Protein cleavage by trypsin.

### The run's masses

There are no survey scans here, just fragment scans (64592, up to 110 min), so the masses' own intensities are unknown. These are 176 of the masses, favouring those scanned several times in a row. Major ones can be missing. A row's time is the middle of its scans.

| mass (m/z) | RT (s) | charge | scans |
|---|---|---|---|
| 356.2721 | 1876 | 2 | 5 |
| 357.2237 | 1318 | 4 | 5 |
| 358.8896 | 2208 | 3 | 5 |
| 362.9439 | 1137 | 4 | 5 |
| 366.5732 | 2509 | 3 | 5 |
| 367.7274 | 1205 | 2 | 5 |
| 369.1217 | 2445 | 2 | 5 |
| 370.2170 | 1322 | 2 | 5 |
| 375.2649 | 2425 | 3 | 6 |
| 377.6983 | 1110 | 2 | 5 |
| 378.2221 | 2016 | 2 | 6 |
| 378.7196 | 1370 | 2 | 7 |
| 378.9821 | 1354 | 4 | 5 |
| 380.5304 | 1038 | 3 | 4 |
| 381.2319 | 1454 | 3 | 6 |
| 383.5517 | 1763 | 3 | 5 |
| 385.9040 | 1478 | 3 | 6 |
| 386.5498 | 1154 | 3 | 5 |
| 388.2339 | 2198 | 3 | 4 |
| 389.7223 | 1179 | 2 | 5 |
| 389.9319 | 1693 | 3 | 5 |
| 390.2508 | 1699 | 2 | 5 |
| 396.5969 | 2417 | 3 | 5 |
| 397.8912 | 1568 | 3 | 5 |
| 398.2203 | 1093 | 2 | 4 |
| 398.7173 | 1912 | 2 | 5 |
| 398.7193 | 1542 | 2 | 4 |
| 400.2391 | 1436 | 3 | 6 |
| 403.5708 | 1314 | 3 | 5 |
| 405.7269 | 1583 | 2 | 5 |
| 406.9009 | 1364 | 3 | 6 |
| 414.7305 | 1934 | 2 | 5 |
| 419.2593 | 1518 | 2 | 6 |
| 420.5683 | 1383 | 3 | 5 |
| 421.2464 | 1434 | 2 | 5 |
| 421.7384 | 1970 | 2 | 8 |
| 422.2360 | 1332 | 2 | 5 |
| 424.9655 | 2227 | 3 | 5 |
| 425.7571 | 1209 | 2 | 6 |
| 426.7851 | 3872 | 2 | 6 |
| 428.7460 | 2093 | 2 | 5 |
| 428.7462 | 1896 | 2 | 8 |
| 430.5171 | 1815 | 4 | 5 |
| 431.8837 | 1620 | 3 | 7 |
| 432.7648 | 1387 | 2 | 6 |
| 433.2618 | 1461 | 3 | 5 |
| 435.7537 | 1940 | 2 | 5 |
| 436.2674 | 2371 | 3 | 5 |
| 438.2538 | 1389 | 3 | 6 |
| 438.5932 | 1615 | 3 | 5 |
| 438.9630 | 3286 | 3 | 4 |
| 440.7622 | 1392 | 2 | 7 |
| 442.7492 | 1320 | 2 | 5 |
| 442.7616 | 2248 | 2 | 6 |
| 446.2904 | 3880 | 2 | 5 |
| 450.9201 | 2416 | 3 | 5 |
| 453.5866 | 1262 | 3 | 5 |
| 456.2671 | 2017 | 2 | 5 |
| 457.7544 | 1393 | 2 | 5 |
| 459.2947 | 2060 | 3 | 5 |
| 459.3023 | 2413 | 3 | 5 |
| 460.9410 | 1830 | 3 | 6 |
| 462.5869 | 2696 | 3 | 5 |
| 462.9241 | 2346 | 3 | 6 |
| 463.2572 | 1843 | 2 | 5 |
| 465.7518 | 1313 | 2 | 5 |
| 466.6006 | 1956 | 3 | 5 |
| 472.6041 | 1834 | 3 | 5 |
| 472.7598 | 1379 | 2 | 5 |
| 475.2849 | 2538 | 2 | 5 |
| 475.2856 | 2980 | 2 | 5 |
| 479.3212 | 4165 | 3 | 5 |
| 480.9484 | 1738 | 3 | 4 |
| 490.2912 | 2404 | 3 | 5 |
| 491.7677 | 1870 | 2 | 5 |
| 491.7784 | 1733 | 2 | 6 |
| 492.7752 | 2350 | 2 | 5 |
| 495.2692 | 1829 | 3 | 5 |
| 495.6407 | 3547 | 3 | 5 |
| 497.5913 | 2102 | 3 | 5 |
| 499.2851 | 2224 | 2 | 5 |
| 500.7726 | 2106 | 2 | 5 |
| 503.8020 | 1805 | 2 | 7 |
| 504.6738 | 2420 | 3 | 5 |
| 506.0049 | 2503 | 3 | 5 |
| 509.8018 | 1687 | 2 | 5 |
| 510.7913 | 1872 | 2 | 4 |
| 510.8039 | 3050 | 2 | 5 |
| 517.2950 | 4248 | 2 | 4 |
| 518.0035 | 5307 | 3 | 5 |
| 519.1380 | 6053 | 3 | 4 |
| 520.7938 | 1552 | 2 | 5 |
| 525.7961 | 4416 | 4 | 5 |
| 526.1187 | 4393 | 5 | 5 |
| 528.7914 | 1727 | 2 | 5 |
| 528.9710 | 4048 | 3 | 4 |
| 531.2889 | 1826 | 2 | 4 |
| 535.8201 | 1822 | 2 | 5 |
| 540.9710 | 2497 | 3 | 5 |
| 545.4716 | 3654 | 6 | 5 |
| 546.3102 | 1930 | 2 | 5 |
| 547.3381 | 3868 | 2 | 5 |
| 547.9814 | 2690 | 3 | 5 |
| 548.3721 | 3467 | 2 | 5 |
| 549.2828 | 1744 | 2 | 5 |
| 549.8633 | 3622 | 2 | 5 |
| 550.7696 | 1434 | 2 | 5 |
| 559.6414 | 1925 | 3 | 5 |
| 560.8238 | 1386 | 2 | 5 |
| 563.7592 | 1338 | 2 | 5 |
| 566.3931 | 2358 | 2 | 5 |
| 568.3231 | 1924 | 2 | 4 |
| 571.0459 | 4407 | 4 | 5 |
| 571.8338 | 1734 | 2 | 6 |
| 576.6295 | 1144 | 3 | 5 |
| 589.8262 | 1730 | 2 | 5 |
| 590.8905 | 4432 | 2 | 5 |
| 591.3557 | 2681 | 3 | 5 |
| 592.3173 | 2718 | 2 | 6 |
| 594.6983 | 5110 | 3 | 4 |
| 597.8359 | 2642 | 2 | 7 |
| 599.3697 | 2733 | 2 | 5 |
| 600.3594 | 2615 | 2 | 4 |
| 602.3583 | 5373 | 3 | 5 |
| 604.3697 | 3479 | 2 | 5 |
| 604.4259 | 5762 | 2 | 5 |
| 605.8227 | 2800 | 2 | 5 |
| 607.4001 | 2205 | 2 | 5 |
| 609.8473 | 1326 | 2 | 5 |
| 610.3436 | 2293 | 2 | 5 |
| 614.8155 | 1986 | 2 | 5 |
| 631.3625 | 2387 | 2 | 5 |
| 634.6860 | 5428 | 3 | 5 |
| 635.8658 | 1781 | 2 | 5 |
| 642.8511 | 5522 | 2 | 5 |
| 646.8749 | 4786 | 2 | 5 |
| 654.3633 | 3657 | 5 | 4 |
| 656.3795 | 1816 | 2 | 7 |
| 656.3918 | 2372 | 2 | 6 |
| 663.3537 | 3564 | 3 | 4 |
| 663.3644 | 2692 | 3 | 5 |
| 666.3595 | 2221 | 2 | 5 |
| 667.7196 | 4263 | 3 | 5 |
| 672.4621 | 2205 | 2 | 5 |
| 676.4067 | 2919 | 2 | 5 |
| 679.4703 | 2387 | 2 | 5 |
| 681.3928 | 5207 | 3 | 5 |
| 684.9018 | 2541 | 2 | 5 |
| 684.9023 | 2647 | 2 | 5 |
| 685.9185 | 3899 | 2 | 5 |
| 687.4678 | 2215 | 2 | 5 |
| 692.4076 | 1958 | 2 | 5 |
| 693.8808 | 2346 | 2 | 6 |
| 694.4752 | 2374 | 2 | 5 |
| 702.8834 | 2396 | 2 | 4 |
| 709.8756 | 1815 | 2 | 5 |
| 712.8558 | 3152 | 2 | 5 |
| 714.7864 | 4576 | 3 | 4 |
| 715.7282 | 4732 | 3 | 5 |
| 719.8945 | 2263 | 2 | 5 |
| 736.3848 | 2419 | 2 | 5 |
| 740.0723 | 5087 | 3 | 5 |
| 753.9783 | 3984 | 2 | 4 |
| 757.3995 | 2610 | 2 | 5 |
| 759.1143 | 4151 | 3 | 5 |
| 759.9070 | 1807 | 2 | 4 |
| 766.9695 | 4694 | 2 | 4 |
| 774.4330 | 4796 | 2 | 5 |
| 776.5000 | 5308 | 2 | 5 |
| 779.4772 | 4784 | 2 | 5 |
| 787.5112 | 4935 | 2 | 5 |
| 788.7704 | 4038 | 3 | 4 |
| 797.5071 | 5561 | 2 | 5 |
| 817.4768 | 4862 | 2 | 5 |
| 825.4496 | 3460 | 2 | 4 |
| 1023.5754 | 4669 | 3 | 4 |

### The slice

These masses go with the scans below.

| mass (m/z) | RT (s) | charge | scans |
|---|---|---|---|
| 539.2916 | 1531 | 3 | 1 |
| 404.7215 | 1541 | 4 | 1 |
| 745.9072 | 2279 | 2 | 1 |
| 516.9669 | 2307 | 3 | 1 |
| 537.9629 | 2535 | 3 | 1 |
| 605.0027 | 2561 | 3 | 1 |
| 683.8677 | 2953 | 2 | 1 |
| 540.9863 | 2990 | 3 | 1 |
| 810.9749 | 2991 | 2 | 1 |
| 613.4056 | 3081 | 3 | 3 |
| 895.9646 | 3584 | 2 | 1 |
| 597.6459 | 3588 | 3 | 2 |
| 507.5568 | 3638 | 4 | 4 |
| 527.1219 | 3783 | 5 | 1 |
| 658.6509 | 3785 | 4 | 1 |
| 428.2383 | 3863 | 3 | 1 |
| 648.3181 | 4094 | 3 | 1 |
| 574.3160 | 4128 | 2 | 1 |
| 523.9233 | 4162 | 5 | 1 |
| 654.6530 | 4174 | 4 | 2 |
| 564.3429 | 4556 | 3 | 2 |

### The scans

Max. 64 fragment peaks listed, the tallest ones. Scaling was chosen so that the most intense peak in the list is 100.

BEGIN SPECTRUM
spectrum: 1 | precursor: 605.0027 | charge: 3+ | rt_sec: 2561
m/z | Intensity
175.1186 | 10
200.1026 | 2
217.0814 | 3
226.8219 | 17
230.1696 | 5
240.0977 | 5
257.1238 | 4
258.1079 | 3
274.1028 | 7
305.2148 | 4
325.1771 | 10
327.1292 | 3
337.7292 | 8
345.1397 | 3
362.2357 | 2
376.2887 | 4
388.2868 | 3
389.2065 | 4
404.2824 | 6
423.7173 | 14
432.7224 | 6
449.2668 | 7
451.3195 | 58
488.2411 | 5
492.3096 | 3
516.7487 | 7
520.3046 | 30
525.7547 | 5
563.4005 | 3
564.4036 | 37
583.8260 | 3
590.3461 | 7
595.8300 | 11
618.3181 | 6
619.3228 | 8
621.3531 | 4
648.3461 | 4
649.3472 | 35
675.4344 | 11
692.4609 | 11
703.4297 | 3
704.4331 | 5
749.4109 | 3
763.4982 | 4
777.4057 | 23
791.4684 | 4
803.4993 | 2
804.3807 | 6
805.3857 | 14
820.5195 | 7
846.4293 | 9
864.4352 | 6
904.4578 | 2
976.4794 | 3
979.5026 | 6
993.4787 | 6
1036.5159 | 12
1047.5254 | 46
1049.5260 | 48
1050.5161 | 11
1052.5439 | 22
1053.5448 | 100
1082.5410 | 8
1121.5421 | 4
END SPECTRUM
Marked peaks: 451.3195 is y1 +K[TMTpro] | 564.4036 is y2 +L | 692.4609 is y3 +Q | 763.4982 is y4 +A | 820.5195 is y5 +G | 362.2357 is b1 +[TMTpro]-G | 449.2668 is b2 +S | 520.3046 is b3 +A | 649.3472 is b4 +E | 777.4057 is b5 +Q | 864.4352 is b6 +S | 993.4787 is b7 +E | 1121.5421 is b9 +GA | 675.4344 is y3-NH3 | 803.4993 is y5-NH3 | 846.4293 is b6-H2O | 492.3096 is a3 | 621.3531 is a4 | 749.4109 is a5 | 240.0977 is internal EGA-H2O | 257.1238 is internal GAQ | 258.1079 is internal EGA | 274.1028 is internal SEG | 327.1292 is internal EQS-H2O | 345.1397 is internal EQS | 305.2148 is whole tag
Best hit: [TMTpro]-GSAEQSEGAQLK[TMTpro]
Probability correct: 0.99
Likely co-fragmented peptide: [TMTpro]-VGELSGGER, 2+, precursor 604.33. Ions: 175.1186 is y1 | 590.3461 is b3 | 618.3181 is y6 | 703.4297 is b4 | 804.3807 is y8

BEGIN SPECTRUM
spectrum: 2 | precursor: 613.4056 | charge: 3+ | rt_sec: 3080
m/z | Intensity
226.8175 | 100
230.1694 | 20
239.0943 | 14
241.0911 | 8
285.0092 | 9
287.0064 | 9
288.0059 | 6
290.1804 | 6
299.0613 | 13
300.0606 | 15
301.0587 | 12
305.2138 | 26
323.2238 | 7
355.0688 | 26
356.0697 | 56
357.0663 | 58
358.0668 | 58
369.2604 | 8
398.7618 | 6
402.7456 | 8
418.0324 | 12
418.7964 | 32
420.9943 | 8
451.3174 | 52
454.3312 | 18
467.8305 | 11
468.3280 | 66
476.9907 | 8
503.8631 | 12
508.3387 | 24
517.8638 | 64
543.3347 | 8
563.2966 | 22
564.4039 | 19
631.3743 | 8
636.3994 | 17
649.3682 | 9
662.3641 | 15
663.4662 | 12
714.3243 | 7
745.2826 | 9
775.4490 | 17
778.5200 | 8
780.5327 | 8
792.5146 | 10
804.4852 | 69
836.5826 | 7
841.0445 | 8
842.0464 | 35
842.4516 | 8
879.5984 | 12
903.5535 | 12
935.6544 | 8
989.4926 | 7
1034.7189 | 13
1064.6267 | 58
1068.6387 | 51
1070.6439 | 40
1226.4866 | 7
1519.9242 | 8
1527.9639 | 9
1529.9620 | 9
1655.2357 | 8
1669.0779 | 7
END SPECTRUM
Marked peaks: 451.3174 is y1 +K[TMTpro] | 508.3387 is y2 +G | 636.3994 is y3 +Q | 804.4852 is y5 +PA | 402.7456 is y5^2+ | 903.5535 is y6 +V | 369.2604 is b1^2+ +[TMTpro]-K[TMTpro] | 836.5826 is b2 +V | 418.7964 is b2^2+ | 935.6544 is b3 +V | 468.3280 is b3^2+ | 1034.7189 is b4 +V | 517.8638 is b4^2+ | 305.2138 is whole tag
Best hit: [TMTpro]-K[TMTpro]VVVPAQGK[TMTpro]
Probability correct: 0.99

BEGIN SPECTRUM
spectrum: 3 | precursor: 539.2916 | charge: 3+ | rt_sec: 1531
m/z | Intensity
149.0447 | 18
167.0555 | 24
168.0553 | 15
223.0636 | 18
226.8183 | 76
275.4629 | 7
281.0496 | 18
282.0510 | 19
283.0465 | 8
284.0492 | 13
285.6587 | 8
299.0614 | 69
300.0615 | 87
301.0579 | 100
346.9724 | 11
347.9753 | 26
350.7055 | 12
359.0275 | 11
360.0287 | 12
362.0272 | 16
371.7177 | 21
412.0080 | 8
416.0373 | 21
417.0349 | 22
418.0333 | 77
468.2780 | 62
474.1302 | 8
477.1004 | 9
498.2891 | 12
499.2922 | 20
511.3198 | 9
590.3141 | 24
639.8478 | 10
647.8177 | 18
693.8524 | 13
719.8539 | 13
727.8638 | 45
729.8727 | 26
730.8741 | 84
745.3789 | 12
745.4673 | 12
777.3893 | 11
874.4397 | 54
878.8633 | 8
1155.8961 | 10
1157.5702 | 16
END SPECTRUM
Marked peaks: 777.3893 is y6 | 874.4397 is y7 +P | 371.7177 is b4^2+ | 590.3141 is b8^2+ | 639.8478 is b9^2+ +V | 1157.5702 is y10-NH3
Best hit: [TMTpro]-HSGRPPNEVYR
Probability correct: 0.90

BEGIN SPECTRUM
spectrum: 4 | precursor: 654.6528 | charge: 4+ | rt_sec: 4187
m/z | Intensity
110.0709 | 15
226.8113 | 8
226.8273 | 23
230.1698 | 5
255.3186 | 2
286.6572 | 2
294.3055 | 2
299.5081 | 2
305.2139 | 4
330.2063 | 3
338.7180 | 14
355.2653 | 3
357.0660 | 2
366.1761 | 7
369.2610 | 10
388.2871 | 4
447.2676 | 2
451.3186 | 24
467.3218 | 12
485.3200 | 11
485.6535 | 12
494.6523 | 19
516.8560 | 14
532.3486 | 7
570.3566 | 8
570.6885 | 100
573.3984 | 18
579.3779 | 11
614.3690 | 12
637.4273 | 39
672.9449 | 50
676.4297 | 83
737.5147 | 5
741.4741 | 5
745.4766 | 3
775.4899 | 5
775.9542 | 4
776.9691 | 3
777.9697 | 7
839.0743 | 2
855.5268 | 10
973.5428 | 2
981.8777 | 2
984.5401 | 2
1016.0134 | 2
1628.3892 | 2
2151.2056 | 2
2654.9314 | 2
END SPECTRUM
Marked peaks: 451.3186 is y1 +K[TMTpro] | 579.3779 is y2 +Q | 676.4297 is y3 +P | 338.7180 is y3^2+ | 737.5147 is b1 +[TMTpro]-K[TMTpro] | 369.2610 is b1^2+ | 467.3218 is b3^2+ +PV | 516.8560 is b4^2+ +V | 573.3984 is b5^2+ +L | 637.4273 is b6^2+ +Q | 672.9449 is b7^2+ +A | 741.4741 is b8^2+ +H | 494.6523 is b8^3+ | 532.3486 is b9^3+ +L | 855.5268 is b10^2+ +D | 570.6885 is b10^3+ | 614.3690 is b11^3+ +M | 330.2063 is y3-NH3^2+ | 366.1761 is internal HLD | 110.0709 is imm(H) | 305.2139 is whole tag
Best hit: [TMTpro]-K[TMTpro]PVVLQAHLDMVPQK[TMTpro]
Probability correct: 0.99

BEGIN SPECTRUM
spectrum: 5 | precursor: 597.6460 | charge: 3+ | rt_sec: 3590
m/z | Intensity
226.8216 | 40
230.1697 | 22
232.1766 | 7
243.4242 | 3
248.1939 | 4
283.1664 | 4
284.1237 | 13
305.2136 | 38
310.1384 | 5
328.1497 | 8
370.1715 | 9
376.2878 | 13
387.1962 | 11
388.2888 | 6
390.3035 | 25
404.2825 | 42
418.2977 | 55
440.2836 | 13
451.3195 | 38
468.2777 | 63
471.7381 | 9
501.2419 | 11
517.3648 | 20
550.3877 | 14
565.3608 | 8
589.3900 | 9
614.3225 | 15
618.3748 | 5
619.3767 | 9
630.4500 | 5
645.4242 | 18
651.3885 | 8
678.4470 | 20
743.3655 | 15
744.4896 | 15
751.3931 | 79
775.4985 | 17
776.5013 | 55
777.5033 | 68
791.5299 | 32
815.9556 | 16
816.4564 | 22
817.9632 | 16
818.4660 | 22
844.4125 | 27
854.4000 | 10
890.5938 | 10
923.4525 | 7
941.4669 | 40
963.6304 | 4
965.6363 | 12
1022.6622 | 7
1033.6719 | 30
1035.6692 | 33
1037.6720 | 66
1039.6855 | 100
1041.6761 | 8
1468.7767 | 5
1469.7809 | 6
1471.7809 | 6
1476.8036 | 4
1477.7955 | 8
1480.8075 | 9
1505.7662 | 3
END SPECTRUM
Marked peaks: 387.1962 is y3 +PDR | 501.2419 is y4 +N | 614.3225 is y5 +I | 743.3655 is y6 +E | 844.4125 is y7 +T | 941.4669 is y8 +P | 468.2777 is b1 +[TMTpro]-Y | 751.3931 is b4 +PAD | 370.1715 is y3-NH3 | 923.4525 is y8-H2O | 440.2836 is a1 | 284.1237 is internal PAD | 310.1384 is internal PTE-H2O | 328.1497 is internal PTE | 305.2136 is whole tag
Best hit: [TMTpro]-YPADVPTEINPDR
Probability correct: 0.99

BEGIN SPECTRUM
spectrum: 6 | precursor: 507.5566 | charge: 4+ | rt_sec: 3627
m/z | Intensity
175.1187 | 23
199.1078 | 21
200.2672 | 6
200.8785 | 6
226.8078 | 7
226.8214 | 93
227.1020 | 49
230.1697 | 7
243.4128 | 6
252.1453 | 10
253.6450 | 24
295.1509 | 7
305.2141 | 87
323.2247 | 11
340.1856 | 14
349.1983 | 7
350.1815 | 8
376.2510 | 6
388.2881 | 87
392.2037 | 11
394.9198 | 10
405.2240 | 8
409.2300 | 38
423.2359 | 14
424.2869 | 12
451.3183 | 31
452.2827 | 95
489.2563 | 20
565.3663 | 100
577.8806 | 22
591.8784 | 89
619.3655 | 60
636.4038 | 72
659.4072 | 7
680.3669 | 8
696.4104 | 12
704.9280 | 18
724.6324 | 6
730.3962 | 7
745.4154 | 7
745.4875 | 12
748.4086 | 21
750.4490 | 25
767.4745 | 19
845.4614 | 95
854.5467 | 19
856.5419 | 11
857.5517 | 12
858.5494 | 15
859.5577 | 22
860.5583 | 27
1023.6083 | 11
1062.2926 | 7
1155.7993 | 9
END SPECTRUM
Marked peaks: 175.1187 is y1 +R | 409.2300 is y3 +PH | 253.6450 is y4^2+ +P | 619.3655 is y5 +L | 748.4086 is y6 +E | 845.4614 is y7 +P | 423.2359 is y7^2+ | 696.4104 is y9^2+ +NK[TMTpro] | 452.2827 is b1 +[TMTpro]-F | 565.3663 is b2 +L | 636.4038 is b3 +A | 750.4490 is b4 +N | 591.8784 is b5^2+ +K[TMTpro] | 704.9280 is b7^2+ +PE | 295.1509 is y2-NH3 | 392.2037 is y3-NH3 | 489.2563 is y4-NH3 | 730.3962 is y6-H2O | 424.2869 is a1 | 199.1078 is internal PE-CO | 227.1020 is internal PE | 340.1856 is internal PEL | 659.4072 is internal K[TMTpro]PE | 305.2141 is whole tag
Best hit: [TMTpro]-FLANK[TMTpro]PELPPHR
Probability correct: 0.99

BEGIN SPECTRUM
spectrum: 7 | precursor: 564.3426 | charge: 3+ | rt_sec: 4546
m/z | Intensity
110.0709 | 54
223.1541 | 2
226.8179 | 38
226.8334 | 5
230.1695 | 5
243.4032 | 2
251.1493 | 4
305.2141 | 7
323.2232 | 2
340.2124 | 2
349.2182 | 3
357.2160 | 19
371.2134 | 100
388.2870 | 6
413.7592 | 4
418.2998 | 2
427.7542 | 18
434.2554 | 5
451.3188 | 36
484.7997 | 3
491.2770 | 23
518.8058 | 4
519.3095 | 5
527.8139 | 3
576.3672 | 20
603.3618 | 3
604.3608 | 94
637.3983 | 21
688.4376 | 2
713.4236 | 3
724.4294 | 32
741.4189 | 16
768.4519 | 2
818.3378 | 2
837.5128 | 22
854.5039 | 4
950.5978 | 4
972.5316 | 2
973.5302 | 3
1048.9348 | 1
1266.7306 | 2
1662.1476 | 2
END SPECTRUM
Marked peaks: 451.3188 is y1 +K[TMTpro] | 637.3983 is y2 +W | 724.4294 is y3 +S | 837.5128 is y4 +L | 950.5978 is y5 +L | 434.2554 is b1 +[TMTpro]-E | 491.2770 is b2 +G | 604.3608 is b3 +I | 741.4189 is b4 +H | 371.2134 is b4^2+ | 854.5039 is b5 +L | 427.7542 is b5^2+ | 527.8139 is b7^2+ +LS | 518.8058 is b7-H2O^2+ | 576.3672 is a3 | 713.4236 is a4 | 223.1541 is internal IH-CO | 251.1493 is internal IH | 110.0709 is imm(H) | 305.2141 is whole tag | 519.3095 is b7-H2O^2+ isotope
Best hit: [TMTpro]-EGIHLLSWK[TMTpro]
Probability correct: 0.99

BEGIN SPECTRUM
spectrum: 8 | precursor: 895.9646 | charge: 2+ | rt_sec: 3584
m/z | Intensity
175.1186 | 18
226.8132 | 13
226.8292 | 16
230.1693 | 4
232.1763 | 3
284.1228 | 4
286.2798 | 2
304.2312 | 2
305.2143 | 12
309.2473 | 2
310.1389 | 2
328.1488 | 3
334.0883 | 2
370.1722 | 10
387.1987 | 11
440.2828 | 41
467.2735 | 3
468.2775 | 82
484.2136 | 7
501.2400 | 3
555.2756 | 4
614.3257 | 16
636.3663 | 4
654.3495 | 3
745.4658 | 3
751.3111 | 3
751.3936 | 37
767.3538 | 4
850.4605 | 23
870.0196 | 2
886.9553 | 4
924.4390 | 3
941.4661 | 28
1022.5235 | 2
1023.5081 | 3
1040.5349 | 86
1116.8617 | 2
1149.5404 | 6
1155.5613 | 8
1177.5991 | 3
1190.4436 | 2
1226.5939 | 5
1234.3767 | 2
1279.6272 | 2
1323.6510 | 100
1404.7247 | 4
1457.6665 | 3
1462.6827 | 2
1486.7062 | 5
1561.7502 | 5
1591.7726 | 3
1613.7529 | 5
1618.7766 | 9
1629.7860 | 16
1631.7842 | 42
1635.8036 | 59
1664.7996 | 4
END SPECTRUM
The same neutral mass as scan 5, at another charge and at about the same time. The peaks in common include that scan's b1, b4, y3, y4, y5 and y8.
Marked peaks: 175.1186 is y1 +R | 387.1987 is y3 +PD | 501.2400 is y4 +N | 614.3257 is y5 +I | 941.4661 is y8 +PTE | 1040.5349 is y9 +V | 1155.5613 is y10 +D | 1226.5939 is y11 +A | 1323.6510 is y12 +P | 468.2775 is b1 +[TMTpro]-Y | 636.3663 is b3 +PA | 751.3936 is b4 +D | 850.4605 is b5 +V | 1177.5991 is b8 +PTE | 1404.7247 is b10 +IN | 370.1722 is y3-NH3 | 484.2136 is y4-NH3 | 924.4390 is y8-NH3 | 1022.5235 is y9-H2O | 1023.5081 is y9-NH3 | 440.2828 is a1 | 886.9553 is precursor-H2O^2+ | 284.1228 is internal PAD | 310.1389 is internal PTE-H2O | 328.1488 is internal PTE | 555.2756 is internal PTEIN | 305.2143 is whole tag
Best hit: [TMTpro]-YPADVPTEINPDR
Probability correct: 0.99

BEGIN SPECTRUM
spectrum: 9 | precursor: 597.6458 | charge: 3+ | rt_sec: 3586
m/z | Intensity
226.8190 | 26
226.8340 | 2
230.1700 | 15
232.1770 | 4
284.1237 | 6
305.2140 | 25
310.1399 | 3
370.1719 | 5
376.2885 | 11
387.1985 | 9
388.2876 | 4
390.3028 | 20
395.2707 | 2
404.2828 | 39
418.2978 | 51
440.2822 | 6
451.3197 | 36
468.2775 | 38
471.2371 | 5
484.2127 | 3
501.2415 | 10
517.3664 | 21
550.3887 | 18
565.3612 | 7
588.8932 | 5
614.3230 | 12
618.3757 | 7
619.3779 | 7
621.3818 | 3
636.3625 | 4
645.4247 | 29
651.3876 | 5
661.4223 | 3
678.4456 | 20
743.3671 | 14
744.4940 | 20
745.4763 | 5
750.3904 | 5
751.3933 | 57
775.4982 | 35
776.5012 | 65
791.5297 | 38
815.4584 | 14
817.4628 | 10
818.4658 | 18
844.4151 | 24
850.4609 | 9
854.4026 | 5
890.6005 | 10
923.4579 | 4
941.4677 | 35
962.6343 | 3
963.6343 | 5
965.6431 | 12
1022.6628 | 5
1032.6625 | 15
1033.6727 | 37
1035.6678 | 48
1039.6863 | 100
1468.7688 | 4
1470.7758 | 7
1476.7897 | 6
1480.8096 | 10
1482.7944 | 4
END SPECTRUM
The same precursor as scan 5 and at about the same time. Shared peaks include that scan's b1, b4, y3, y4, y5, y6, y7 and y8.
Marked peaks: 387.1985 is y3 +PDR | 501.2415 is y4 +N | 614.3230 is y5 +I | 743.3671 is y6 +E | 844.4151 is y7 +T | 941.4677 is y8 +P | 471.2371 is y8^2+ | 468.2775 is b1 +[TMTpro]-Y | 636.3625 is b3 +PA | 751.3933 is b4 +D | 850.4609 is b5 +V | 370.1719 is y3-NH3 | 484.2127 is y4-NH3 | 923.4579 is y8-H2O | 440.2822 is a1 | 284.1237 is internal PAD | 305.2140 is whole tag
Best hit: [TMTpro]-YPADVPTEINPDR
Probability correct: 0.99

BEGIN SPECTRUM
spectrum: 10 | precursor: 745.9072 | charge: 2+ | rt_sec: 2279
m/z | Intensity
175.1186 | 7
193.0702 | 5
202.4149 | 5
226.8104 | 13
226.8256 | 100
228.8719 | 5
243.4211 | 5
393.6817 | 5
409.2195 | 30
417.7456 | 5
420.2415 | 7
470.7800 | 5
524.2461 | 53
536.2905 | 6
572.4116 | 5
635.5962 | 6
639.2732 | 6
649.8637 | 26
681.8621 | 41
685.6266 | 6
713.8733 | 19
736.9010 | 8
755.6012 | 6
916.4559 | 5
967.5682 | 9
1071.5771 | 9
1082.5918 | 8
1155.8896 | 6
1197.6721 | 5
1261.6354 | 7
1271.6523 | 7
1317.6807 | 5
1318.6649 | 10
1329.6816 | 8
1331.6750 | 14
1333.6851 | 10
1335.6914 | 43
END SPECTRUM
Marked peaks: 175.1186 is y1 +R | 409.2195 is y3 +SF | 524.2461 is y4 +D | 639.2732 is y5 +N[Deamidated] | 1071.5771 is y6 +K[TMTpro] | 536.2905 is y6^2+ | 420.2415 is b1 +[TMTpro]-D | 967.5682 is b3 +K[TMTpro]N[Deamidated] | 1082.5918 is b4 +D | 736.9010 is precursor-H2O^2+
Best hit: [TMTpro]-DK[TMTpro]N[Deamidated]DSFR
Probability correct: 0.99

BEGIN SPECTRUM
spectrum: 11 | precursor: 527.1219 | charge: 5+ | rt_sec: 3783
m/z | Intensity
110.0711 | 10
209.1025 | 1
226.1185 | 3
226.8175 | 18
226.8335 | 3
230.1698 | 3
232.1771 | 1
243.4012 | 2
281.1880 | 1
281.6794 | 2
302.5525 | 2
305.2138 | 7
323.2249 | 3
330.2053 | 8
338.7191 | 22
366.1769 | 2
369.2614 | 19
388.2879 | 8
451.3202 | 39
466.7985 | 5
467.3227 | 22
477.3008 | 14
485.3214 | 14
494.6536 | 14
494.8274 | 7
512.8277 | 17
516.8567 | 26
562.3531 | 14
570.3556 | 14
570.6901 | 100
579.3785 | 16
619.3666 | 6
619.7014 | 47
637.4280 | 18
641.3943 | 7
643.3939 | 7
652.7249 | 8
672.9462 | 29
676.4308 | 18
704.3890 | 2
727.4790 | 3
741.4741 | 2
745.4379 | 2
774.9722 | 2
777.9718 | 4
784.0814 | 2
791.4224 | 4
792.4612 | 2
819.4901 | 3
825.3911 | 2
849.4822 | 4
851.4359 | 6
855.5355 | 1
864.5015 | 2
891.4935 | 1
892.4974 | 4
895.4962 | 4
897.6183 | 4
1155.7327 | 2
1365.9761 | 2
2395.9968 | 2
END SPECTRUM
Relative to scan 4, the neutral mass is about 15.99 Da heavier. Shared peaks include that scan's b8^2+, b8^3+, b10^2+, b10^3+, y1, y2, y3 and y3^2+. Moved by the same mass, divided by the ion's charge: that scan's b11^3+ to 619.7014.
Marked peaks: 451.3202 is y1 +K[TMTpro] | 579.3785 is y2 +Q | 676.4308 is y3 +P | 338.7191 is y3^2+ | 369.2614 is b1^2+ +[TMTpro]-K[TMTpro] | 467.3227 is b3^2+ +PV | 516.8567 is b4^2+ +V | 637.4280 is b6^2+ +LQ | 672.9462 is b7^2+ +A | 741.4741 is b8^2+ +H | 494.6536 is b8^3+ | 855.5355 is b10^2+ +LD | 570.6901 is b10^3+ | 619.7014 is b11^3+ +M[Oxidation] | 652.7249 is b12^3+ +V | 562.3531 is y2-NH3 | 281.6794 is y2-NH3^2+ | 330.2053 is y3-NH3^2+ | 209.1025 is internal AH | 226.1185 is internal PQ | 366.1769 is internal HLD | 110.0711 is imm(H) | 305.2138 is whole tag
Best hit: [TMTpro]-K[TMTpro]PVVLQAHLDM[Oxidation]VPQK[TMTpro]
Probability correct: 0.99

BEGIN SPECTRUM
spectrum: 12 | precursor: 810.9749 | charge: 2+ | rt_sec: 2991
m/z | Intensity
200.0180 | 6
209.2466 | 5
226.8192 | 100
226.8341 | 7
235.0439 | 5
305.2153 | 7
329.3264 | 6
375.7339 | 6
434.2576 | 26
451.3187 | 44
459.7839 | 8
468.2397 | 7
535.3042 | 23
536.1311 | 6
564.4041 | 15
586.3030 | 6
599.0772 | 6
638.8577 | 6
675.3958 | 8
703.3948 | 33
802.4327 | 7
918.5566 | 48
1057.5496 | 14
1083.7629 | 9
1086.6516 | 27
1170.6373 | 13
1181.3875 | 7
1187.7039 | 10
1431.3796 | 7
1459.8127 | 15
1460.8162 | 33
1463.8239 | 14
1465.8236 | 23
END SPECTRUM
Marked peaks: 451.3187 is y1 +K[TMTpro] | 564.4041 is y2 +I | 918.5566 is y5 +PQE | 459.7839 is y5^2+ | 1086.6516 is y7 +PA | 1187.7039 is y8 +T | 434.2576 is b1 +[TMTpro]-E | 535.3042 is b2 +T | 703.3948 is b4 +PA | 1057.5496 is b7 +PQE | 1170.6373 is b8 +I | 675.3958 is a4 | 305.2153 is whole tag
Best hit: [TMTpro]-ETPAPQEIK[TMTpro]
Probability correct: 0.98

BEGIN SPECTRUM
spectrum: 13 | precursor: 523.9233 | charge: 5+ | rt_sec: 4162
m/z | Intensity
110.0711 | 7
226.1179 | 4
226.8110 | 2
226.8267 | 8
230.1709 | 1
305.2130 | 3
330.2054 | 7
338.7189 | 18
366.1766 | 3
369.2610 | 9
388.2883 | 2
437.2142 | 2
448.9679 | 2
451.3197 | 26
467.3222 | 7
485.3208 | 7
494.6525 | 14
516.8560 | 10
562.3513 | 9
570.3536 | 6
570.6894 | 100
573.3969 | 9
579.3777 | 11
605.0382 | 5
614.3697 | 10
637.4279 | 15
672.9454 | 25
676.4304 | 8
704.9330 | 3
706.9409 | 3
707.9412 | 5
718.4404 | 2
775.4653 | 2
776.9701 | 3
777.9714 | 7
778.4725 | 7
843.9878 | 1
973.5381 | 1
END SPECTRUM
The same neutral mass as scan 4, at another charge and at about the same time. The peaks in common include scan 4's b7^2+, b8^3+, b10^3+, b11^3+, y1, y2, y3 and y3^2+.
Marked peaks: 451.3197 is y1 +K[TMTpro] | 579.3777 is y2 +Q | 676.4304 is y3 +P | 338.7189 is y3^2+ | 369.2610 is b1^2+ +[TMTpro]-K[TMTpro] | 467.3222 is b3^2+ +PV | 516.8560 is b4^2+ +V | 573.3969 is b5^2+ +L | 637.4279 is b6^2+ +Q | 672.9454 is b7^2+ +A | 494.6525 is b8^3+ +H | 570.6894 is b10^3+ +LD | 614.3697 is b11^3+ +M | 562.3513 is y2-NH3 | 330.2054 is y3-NH3^2+ | 226.1179 is internal PQ | 366.1766 is internal HLD | 437.2142 is internal AHLD | 110.0711 is imm(H) | 305.2130 is whole tag
Best hit: [TMTpro]-K[TMTpro]PVVLQAHLDMVPQK[TMTpro]
Probability correct: 0.99

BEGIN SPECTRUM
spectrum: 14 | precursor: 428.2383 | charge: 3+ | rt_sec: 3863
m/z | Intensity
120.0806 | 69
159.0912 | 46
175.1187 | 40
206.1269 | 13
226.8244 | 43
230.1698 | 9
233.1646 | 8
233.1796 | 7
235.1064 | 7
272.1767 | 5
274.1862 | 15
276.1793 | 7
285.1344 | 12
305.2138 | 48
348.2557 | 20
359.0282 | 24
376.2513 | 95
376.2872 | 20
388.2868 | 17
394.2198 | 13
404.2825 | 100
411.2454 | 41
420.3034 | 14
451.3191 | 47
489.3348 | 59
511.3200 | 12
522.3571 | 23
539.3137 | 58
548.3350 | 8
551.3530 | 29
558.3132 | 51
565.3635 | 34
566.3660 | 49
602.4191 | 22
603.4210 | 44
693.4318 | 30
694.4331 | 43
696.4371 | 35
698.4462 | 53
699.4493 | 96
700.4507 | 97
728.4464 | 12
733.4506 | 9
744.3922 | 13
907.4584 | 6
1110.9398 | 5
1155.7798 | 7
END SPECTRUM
Marked peaks: 175.1187 is y1 +R | 274.1862 is y2 +V | 411.2454 is y3 +H | 206.1269 is y3^2+ | 558.3132 is y4 +F | 744.3922 is y5 +W | 907.4584 is y6 +Y | 376.2513 is b1 +[TMTpro]-A | 539.3137 is b2 +Y | 394.2198 is y3-NH3 | 348.2557 is a1 | 511.3200 is a2 | 120.0806 is imm(F) | 159.0912 is imm(W) | 305.2138 is whole tag
Best hit: [TMTpro]-AYWFHVR
Probability correct: 0.99

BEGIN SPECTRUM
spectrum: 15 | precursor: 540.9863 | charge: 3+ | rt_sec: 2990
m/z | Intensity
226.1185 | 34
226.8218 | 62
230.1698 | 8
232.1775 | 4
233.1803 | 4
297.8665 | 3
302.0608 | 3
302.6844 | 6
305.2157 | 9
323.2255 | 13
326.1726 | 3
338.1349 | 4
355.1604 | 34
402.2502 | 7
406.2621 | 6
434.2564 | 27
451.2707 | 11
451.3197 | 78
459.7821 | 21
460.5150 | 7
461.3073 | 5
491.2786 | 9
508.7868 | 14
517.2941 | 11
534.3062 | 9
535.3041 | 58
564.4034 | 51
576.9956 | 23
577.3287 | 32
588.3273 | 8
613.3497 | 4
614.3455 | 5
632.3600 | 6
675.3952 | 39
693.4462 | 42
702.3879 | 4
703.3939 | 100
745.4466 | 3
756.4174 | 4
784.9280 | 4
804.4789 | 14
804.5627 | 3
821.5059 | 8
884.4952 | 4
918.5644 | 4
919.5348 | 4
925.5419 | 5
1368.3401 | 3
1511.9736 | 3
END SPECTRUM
The same neutral mass as scan 12, in a different charge state and at about the same time. The peaks in common include scan 12's b1, b2, b4, y1, y2, y5 and y5^2+.
Marked peaks: 451.3197 is y1 +K[TMTpro] | 564.4034 is y2 +I | 693.4462 is y3 +E | 821.5059 is y4 +Q | 918.5644 is y5 +P | 459.7821 is y5^2+ | 434.2564 is b1 +[TMTpro]-E | 535.3041 is b2 +T | 632.3600 is b3 +P | 703.3939 is b4 +A | 804.4789 is y4-NH3 | 402.2502 is y4-H2O^2+ | 451.2707 is y5-NH3^2+ | 517.2941 is b2-H2O | 614.3455 is b3-H2O | 406.2621 is a1 | 675.3952 is a4 | 226.1185 is internal PQ | 355.1604 is internal PQE | 305.2157 is whole tag
Best hit: [TMTpro]-ETPAPQEIK[TMTpro]
Probability correct: 0.99

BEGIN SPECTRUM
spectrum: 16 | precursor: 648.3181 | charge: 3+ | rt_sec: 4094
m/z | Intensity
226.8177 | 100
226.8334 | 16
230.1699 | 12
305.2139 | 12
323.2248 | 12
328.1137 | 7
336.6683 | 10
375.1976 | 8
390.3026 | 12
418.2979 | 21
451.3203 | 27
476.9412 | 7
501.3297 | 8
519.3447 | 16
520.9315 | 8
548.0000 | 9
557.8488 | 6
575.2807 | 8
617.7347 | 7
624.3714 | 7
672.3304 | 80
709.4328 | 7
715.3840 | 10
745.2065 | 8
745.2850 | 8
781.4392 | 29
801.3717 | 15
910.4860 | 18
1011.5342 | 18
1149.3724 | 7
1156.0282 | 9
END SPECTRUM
Marked peaks: 375.1976 is y3 +EAR | 575.2807 is y5 +AE | 672.3304 is y6 +P | 336.6683 is y6^2+ | 801.3717 is y7 +E | 418.2979 is b1 +[TMTpro]-L | 519.3447 is b2 +T | 781.4392 is b4 +FD | 910.4860 is b5 +E | 1011.5342 is b6 +T | 501.3297 is b2-H2O | 390.3026 is a1 | 305.2139 is whole tag
Best hit: [TMTpro]-LTFDETMEPAEEAR
Probability correct: 0.99

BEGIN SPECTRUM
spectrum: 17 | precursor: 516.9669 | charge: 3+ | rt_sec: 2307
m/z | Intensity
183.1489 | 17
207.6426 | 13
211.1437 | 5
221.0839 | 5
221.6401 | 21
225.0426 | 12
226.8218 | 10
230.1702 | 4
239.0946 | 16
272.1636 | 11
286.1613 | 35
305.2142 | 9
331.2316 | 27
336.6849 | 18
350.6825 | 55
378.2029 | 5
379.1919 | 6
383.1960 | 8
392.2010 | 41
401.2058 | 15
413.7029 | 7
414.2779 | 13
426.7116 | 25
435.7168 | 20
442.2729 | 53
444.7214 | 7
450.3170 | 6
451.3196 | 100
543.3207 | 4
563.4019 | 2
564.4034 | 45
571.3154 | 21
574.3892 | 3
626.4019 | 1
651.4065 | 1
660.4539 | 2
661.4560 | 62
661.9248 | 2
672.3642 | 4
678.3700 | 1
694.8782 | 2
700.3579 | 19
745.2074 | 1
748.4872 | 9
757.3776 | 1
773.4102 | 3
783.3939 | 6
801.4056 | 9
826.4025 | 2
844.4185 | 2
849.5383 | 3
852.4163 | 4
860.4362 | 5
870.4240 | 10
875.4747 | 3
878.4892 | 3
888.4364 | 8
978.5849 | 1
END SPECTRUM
Marked peaks: 451.3196 is y1 +K[TMTpro] | 564.4034 is y2 +I | 661.4560 is y3 +P | 331.2316 is y3^2+ | 748.4872 is y4 +S | 849.5383 is y5 +T | 978.5849 is y6 +E | 442.2729 is b1 +[TMTpro]-H | 221.6401 is b1^2+ | 571.3154 is b2 +E | 286.1613 is b2^2+ | 700.3579 is b3 +E | 350.6825 is b3^2+ | 801.4056 is b4 +T | 401.2058 is b4^2+ | 888.4364 is b5 +S | 444.7214 is b5^2+ | 783.3939 is b4-H2O | 392.2010 is b4-H2O^2+ | 870.4240 is b5-H2O | 435.7168 is b5-H2O^2+ | 414.2779 is a1 | 543.3207 is a2 | 672.3642 is a3 | 773.4102 is a4 | 183.1489 is internal PI-CO | 211.1437 is internal PI | 305.2142 is whole tag
Best hit: [TMTpro]-HEETSPIK[TMTpro]
Probability correct: 0.99

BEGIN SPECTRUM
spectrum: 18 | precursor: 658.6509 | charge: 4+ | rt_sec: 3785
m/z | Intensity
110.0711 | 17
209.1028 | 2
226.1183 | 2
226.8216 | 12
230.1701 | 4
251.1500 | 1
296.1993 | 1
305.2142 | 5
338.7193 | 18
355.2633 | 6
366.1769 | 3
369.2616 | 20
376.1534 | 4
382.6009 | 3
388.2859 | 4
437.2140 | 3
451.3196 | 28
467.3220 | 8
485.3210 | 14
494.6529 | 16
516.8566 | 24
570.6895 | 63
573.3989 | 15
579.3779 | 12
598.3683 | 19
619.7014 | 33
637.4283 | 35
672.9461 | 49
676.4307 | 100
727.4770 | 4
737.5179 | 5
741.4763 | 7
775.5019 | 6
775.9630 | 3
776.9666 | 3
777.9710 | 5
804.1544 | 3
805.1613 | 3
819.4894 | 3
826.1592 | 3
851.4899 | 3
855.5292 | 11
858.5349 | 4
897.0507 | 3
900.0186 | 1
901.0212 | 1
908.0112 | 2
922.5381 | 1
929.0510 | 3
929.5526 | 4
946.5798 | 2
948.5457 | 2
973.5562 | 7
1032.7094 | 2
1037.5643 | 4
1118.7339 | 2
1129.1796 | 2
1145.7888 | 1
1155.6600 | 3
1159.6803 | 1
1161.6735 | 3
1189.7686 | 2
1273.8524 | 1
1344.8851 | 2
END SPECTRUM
Same neutral mass as scan 11, in a different charge state and at about the same time. The peaks in common include that scan's b8^3+, b10^2+, b10^3+, b11^3+, y1, y2, y3 and y3^2+.
Marked peaks: 451.3196 is y1 +K[TMTpro] | 579.3779 is y2 +Q | 676.4307 is y3 +P | 338.7193 is y3^2+ | 775.5019 is y4 +V | 922.5381 is y5 +M[Oxidation] | 1037.5643 is y6 +D | 737.5179 is b1 +[TMTpro]-K[TMTpro] | 369.2616 is b1^2+ | 467.3220 is b3^2+ +PV | 1032.7094 is b4 +V | 516.8566 is b4^2+ | 1145.7888 is b5 +L | 573.3989 is b5^2+ | 1273.8524 is b6 +Q | 637.4283 is b6^2+ | 1344.8851 is b7 +A | 672.9461 is b7^2+ | 741.4763 is b8^2+ +H | 494.6529 is b8^3+ | 855.5292 is b10^2+ +LD | 570.6895 is b10^3+ | 929.0510 is b11^2+ +M[Oxidation] | 619.7014 is b11^3+ | 858.5349 is y5-CH4SO | 209.1028 is internal AH | 226.1183 is internal PQ | 251.1500 is internal HL | 296.1993 is internal PVV | 366.1769 is internal HLD | 376.1534 is internal LDM[Oxidation] | 437.2140 is internal AHLD | 110.0711 is imm(H) | 305.2142 is whole tag | 929.5526 is b11^2+ isotope
Best hit: [TMTpro]-K[TMTpro]PVVLQAHLDM[Oxidation]VPQK[TMTpro]
Probability correct: 0.99

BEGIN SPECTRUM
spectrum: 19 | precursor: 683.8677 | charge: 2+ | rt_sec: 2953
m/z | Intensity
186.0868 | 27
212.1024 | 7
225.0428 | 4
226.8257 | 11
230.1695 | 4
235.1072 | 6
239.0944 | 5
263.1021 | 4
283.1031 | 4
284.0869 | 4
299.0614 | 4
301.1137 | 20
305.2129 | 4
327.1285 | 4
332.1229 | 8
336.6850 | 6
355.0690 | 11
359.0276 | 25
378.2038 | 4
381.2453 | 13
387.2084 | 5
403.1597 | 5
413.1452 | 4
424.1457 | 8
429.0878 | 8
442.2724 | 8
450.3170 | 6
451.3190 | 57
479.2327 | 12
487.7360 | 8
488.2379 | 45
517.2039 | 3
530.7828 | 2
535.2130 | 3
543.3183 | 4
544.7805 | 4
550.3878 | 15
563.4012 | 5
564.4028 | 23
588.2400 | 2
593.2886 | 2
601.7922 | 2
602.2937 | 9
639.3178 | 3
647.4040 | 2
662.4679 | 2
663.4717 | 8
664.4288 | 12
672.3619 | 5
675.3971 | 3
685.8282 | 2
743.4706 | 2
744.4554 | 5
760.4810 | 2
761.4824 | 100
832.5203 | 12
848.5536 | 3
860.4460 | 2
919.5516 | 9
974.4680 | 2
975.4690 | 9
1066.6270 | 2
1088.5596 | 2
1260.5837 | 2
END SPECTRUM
Marked peaks: 451.3190 is y1 +K[TMTpro] | 550.3878 is y2 +V | 664.4288 is y3 +N | 761.4824 is y4 +P | 832.5203 is y5 +A | 919.5516 is y6 +S | 1066.6270 is y7 +F | 186.0868 is b2 +NA | 301.1137 is b3 +D | 535.2130 is b5 +FS | 647.4040 is y3-NH3 | 743.4706 is y4-H2O | 744.4554 is y4-NH3 | 283.1031 is b3-H2O | 284.0869 is b3-NH3 | 517.2039 is b5-H2O | 588.2400 is b6-H2O | 212.1024 is internal PN | 235.1072 is internal FS | 263.1021 is internal DF | 305.2129 is whole tag
Best hit: NADFSAPNVK[TMTpro]
Probability correct: 0.99

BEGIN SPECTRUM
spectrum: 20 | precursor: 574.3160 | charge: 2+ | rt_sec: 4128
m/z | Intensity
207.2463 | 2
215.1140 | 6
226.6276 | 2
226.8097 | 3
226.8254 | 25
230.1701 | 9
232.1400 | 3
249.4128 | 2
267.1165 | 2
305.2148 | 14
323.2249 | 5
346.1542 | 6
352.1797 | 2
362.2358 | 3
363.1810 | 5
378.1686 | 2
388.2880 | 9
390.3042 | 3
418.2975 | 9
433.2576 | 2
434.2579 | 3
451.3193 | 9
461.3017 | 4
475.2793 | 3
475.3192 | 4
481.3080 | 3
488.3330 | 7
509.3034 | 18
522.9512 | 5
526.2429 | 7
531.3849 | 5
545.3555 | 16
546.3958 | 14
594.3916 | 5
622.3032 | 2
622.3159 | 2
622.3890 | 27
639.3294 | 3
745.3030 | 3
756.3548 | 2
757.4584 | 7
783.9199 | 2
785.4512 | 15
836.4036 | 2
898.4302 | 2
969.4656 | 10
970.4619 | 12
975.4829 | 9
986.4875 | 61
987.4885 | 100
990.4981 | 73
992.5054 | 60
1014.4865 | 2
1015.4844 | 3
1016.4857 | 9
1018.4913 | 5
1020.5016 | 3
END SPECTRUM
Marked peaks: 232.1400 is y2 +GR | 363.1810 is y3 +M | 526.2429 is y4 +Y | 639.3294 is y5 +L | 362.2358 is b1 +[TMTpro]-G | 509.3034 is b2 +F | 622.3890 is b3 +L | 785.4512 is b4 +Y | 215.1140 is y2-NH3 | 346.1542 is y3-NH3 | 622.3032 is y5-NH3 | 481.3080 is a2 | 594.3916 is a3 | 757.4584 is a4 | 305.2148 is whole tag
Best hit: [TMTpro]-GFLYMGR
Probability correct: 0.99

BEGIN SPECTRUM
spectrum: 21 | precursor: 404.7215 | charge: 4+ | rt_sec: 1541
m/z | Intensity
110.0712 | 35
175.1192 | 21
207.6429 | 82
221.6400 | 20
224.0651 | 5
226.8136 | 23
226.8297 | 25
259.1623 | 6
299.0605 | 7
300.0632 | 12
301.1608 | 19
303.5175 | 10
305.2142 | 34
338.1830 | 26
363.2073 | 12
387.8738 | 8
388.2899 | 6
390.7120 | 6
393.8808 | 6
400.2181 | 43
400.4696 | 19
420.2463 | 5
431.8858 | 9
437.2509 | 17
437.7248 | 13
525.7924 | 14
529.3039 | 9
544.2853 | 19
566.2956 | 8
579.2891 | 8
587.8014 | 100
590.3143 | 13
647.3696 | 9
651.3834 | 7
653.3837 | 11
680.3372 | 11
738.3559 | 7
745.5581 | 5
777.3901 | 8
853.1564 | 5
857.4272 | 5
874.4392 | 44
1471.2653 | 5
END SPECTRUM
The same neutral mass as scan 3, in a different charge state and at about the same time. Shared peaks include that scan's b8^2+, y6 and y7.
Marked peaks: 175.1192 is y1 +R | 338.1830 is y2 +Y | 437.2509 is y3 +V | 566.2956 is y4 +E | 680.3372 is y5 +N | 777.3901 is y6 +P | 874.4392 is y7 +P | 437.7248 is y7^2+ | 544.2853 is y9^2+ +GR | 587.8014 is y10^2+ +S | 221.6400 is b1^2+ +[TMTpro]-H | 529.3039 is b2 +S | 420.2463 is b5^2+ +GRP | 525.7924 is b7^2+ +PN | 590.3143 is b8^2+ +E | 393.8808 is b8^3+ | 579.2891 is y10-NH3^2+ | 363.2073 is b4-NH3^2+ | 400.2181 is precursor-H2O^4+ | 400.4696 is precursor-NH3^4+ | 301.1608 is internal SGR | 110.0712 is imm(H) | 305.2142 is whole tag
Best hit: [TMTpro]-HSGRPPNEVYR
Probability correct: 0.99

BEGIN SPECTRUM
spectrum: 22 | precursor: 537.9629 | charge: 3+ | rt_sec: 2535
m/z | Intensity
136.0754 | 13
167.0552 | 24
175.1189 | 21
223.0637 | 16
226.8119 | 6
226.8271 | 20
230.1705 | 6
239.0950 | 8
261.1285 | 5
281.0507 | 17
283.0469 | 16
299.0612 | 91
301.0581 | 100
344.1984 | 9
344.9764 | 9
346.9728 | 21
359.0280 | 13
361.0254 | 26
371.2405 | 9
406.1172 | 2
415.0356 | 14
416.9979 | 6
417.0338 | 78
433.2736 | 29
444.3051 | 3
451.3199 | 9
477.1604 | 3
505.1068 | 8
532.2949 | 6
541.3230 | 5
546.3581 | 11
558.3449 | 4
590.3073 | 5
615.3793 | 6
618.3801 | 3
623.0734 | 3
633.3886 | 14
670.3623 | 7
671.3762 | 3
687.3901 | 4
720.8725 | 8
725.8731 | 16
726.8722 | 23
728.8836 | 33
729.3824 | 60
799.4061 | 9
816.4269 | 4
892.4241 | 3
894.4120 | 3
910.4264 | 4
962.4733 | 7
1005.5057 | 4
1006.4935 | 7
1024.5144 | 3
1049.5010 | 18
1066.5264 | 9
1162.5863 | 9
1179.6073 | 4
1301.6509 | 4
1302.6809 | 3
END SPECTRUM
Marked peaks: 175.1189 is y1 +R | 444.3051 is y3 +IR | 558.3449 is y4 +N | 687.3901 is y5 +E | 344.1984 is y5^2+ | 816.4269 is y6 +E | 1066.5264 is y8 +SY | 1179.6073 is y9 +I | 590.3073 is y9^2+ | 433.2736 is b1 +[TMTpro]-Q | 546.3581 is b2 +I | 633.3886 is b3 +S | 541.3230 is y4-NH3 | 670.3623 is y5-NH3 | 799.4061 is y6-NH3 | 962.4733 is y7-NH3 | 1049.5010 is y8-NH3 | 1162.5863 is y9-NH3 | 615.3793 is b3-H2O | 532.2949 is precursor-NH3^3+ | 136.0754 is imm(Y)
Best hit: [TMTpro]-QISYEENIRR
Probability correct: 0.99

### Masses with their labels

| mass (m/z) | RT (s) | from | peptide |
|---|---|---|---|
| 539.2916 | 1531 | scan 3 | [TMTpro]-HSGRPPNEVYR |
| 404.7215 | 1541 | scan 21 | [TMTpro]-HSGRPPNEVYR |
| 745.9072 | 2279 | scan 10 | [TMTpro]-DK[TMTpro]N[Deamidated]DSFR |
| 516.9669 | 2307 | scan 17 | [TMTpro]-HEETSPIK[TMTpro] |
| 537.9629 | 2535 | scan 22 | [TMTpro]-QISYEENIRR |
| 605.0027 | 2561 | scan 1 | [TMTpro]-GSAEQSEGAQLK[TMTpro] |
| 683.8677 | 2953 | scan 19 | NADFSAPNVK[TMTpro] |
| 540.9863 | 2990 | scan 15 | [TMTpro]-ETPAPQEIK[TMTpro] |
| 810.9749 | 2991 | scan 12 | [TMTpro]-ETPAPQEIK[TMTpro] |
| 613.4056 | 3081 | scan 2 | [TMTpro]-K[TMTpro]VVVPAQGK[TMTpro] |
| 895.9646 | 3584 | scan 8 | [TMTpro]-YPADVPTEINPDR |
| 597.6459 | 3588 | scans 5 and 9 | [TMTpro]-YPADVPTEINPDR |
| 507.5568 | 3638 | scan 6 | [TMTpro]-FLANK[TMTpro]PELPPHR |
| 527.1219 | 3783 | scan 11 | [TMTpro]-K[TMTpro]PVVLQAHLDM[Oxidation]VPQK[TMTpro] |
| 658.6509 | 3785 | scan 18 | [TMTpro]-K[TMTpro]PVVLQAHLDM[Oxidation]VPQK[TMTpro] |
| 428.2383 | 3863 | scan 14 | [TMTpro]-AYWFHVR |
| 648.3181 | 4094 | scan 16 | [TMTpro]-LTFDETMEPAEEAR |
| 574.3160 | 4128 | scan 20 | [TMTpro]-GFLYMGR |
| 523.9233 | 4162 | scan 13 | [TMTpro]-K[TMTpro]PVVLQAHLDMVPQK[TMTpro] |
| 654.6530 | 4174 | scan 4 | [TMTpro]-K[TMTpro]PVVLQAHLDMVPQK[TMTpro] |
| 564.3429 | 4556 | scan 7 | [TMTpro]-EGIHLLSWK[TMTpro] |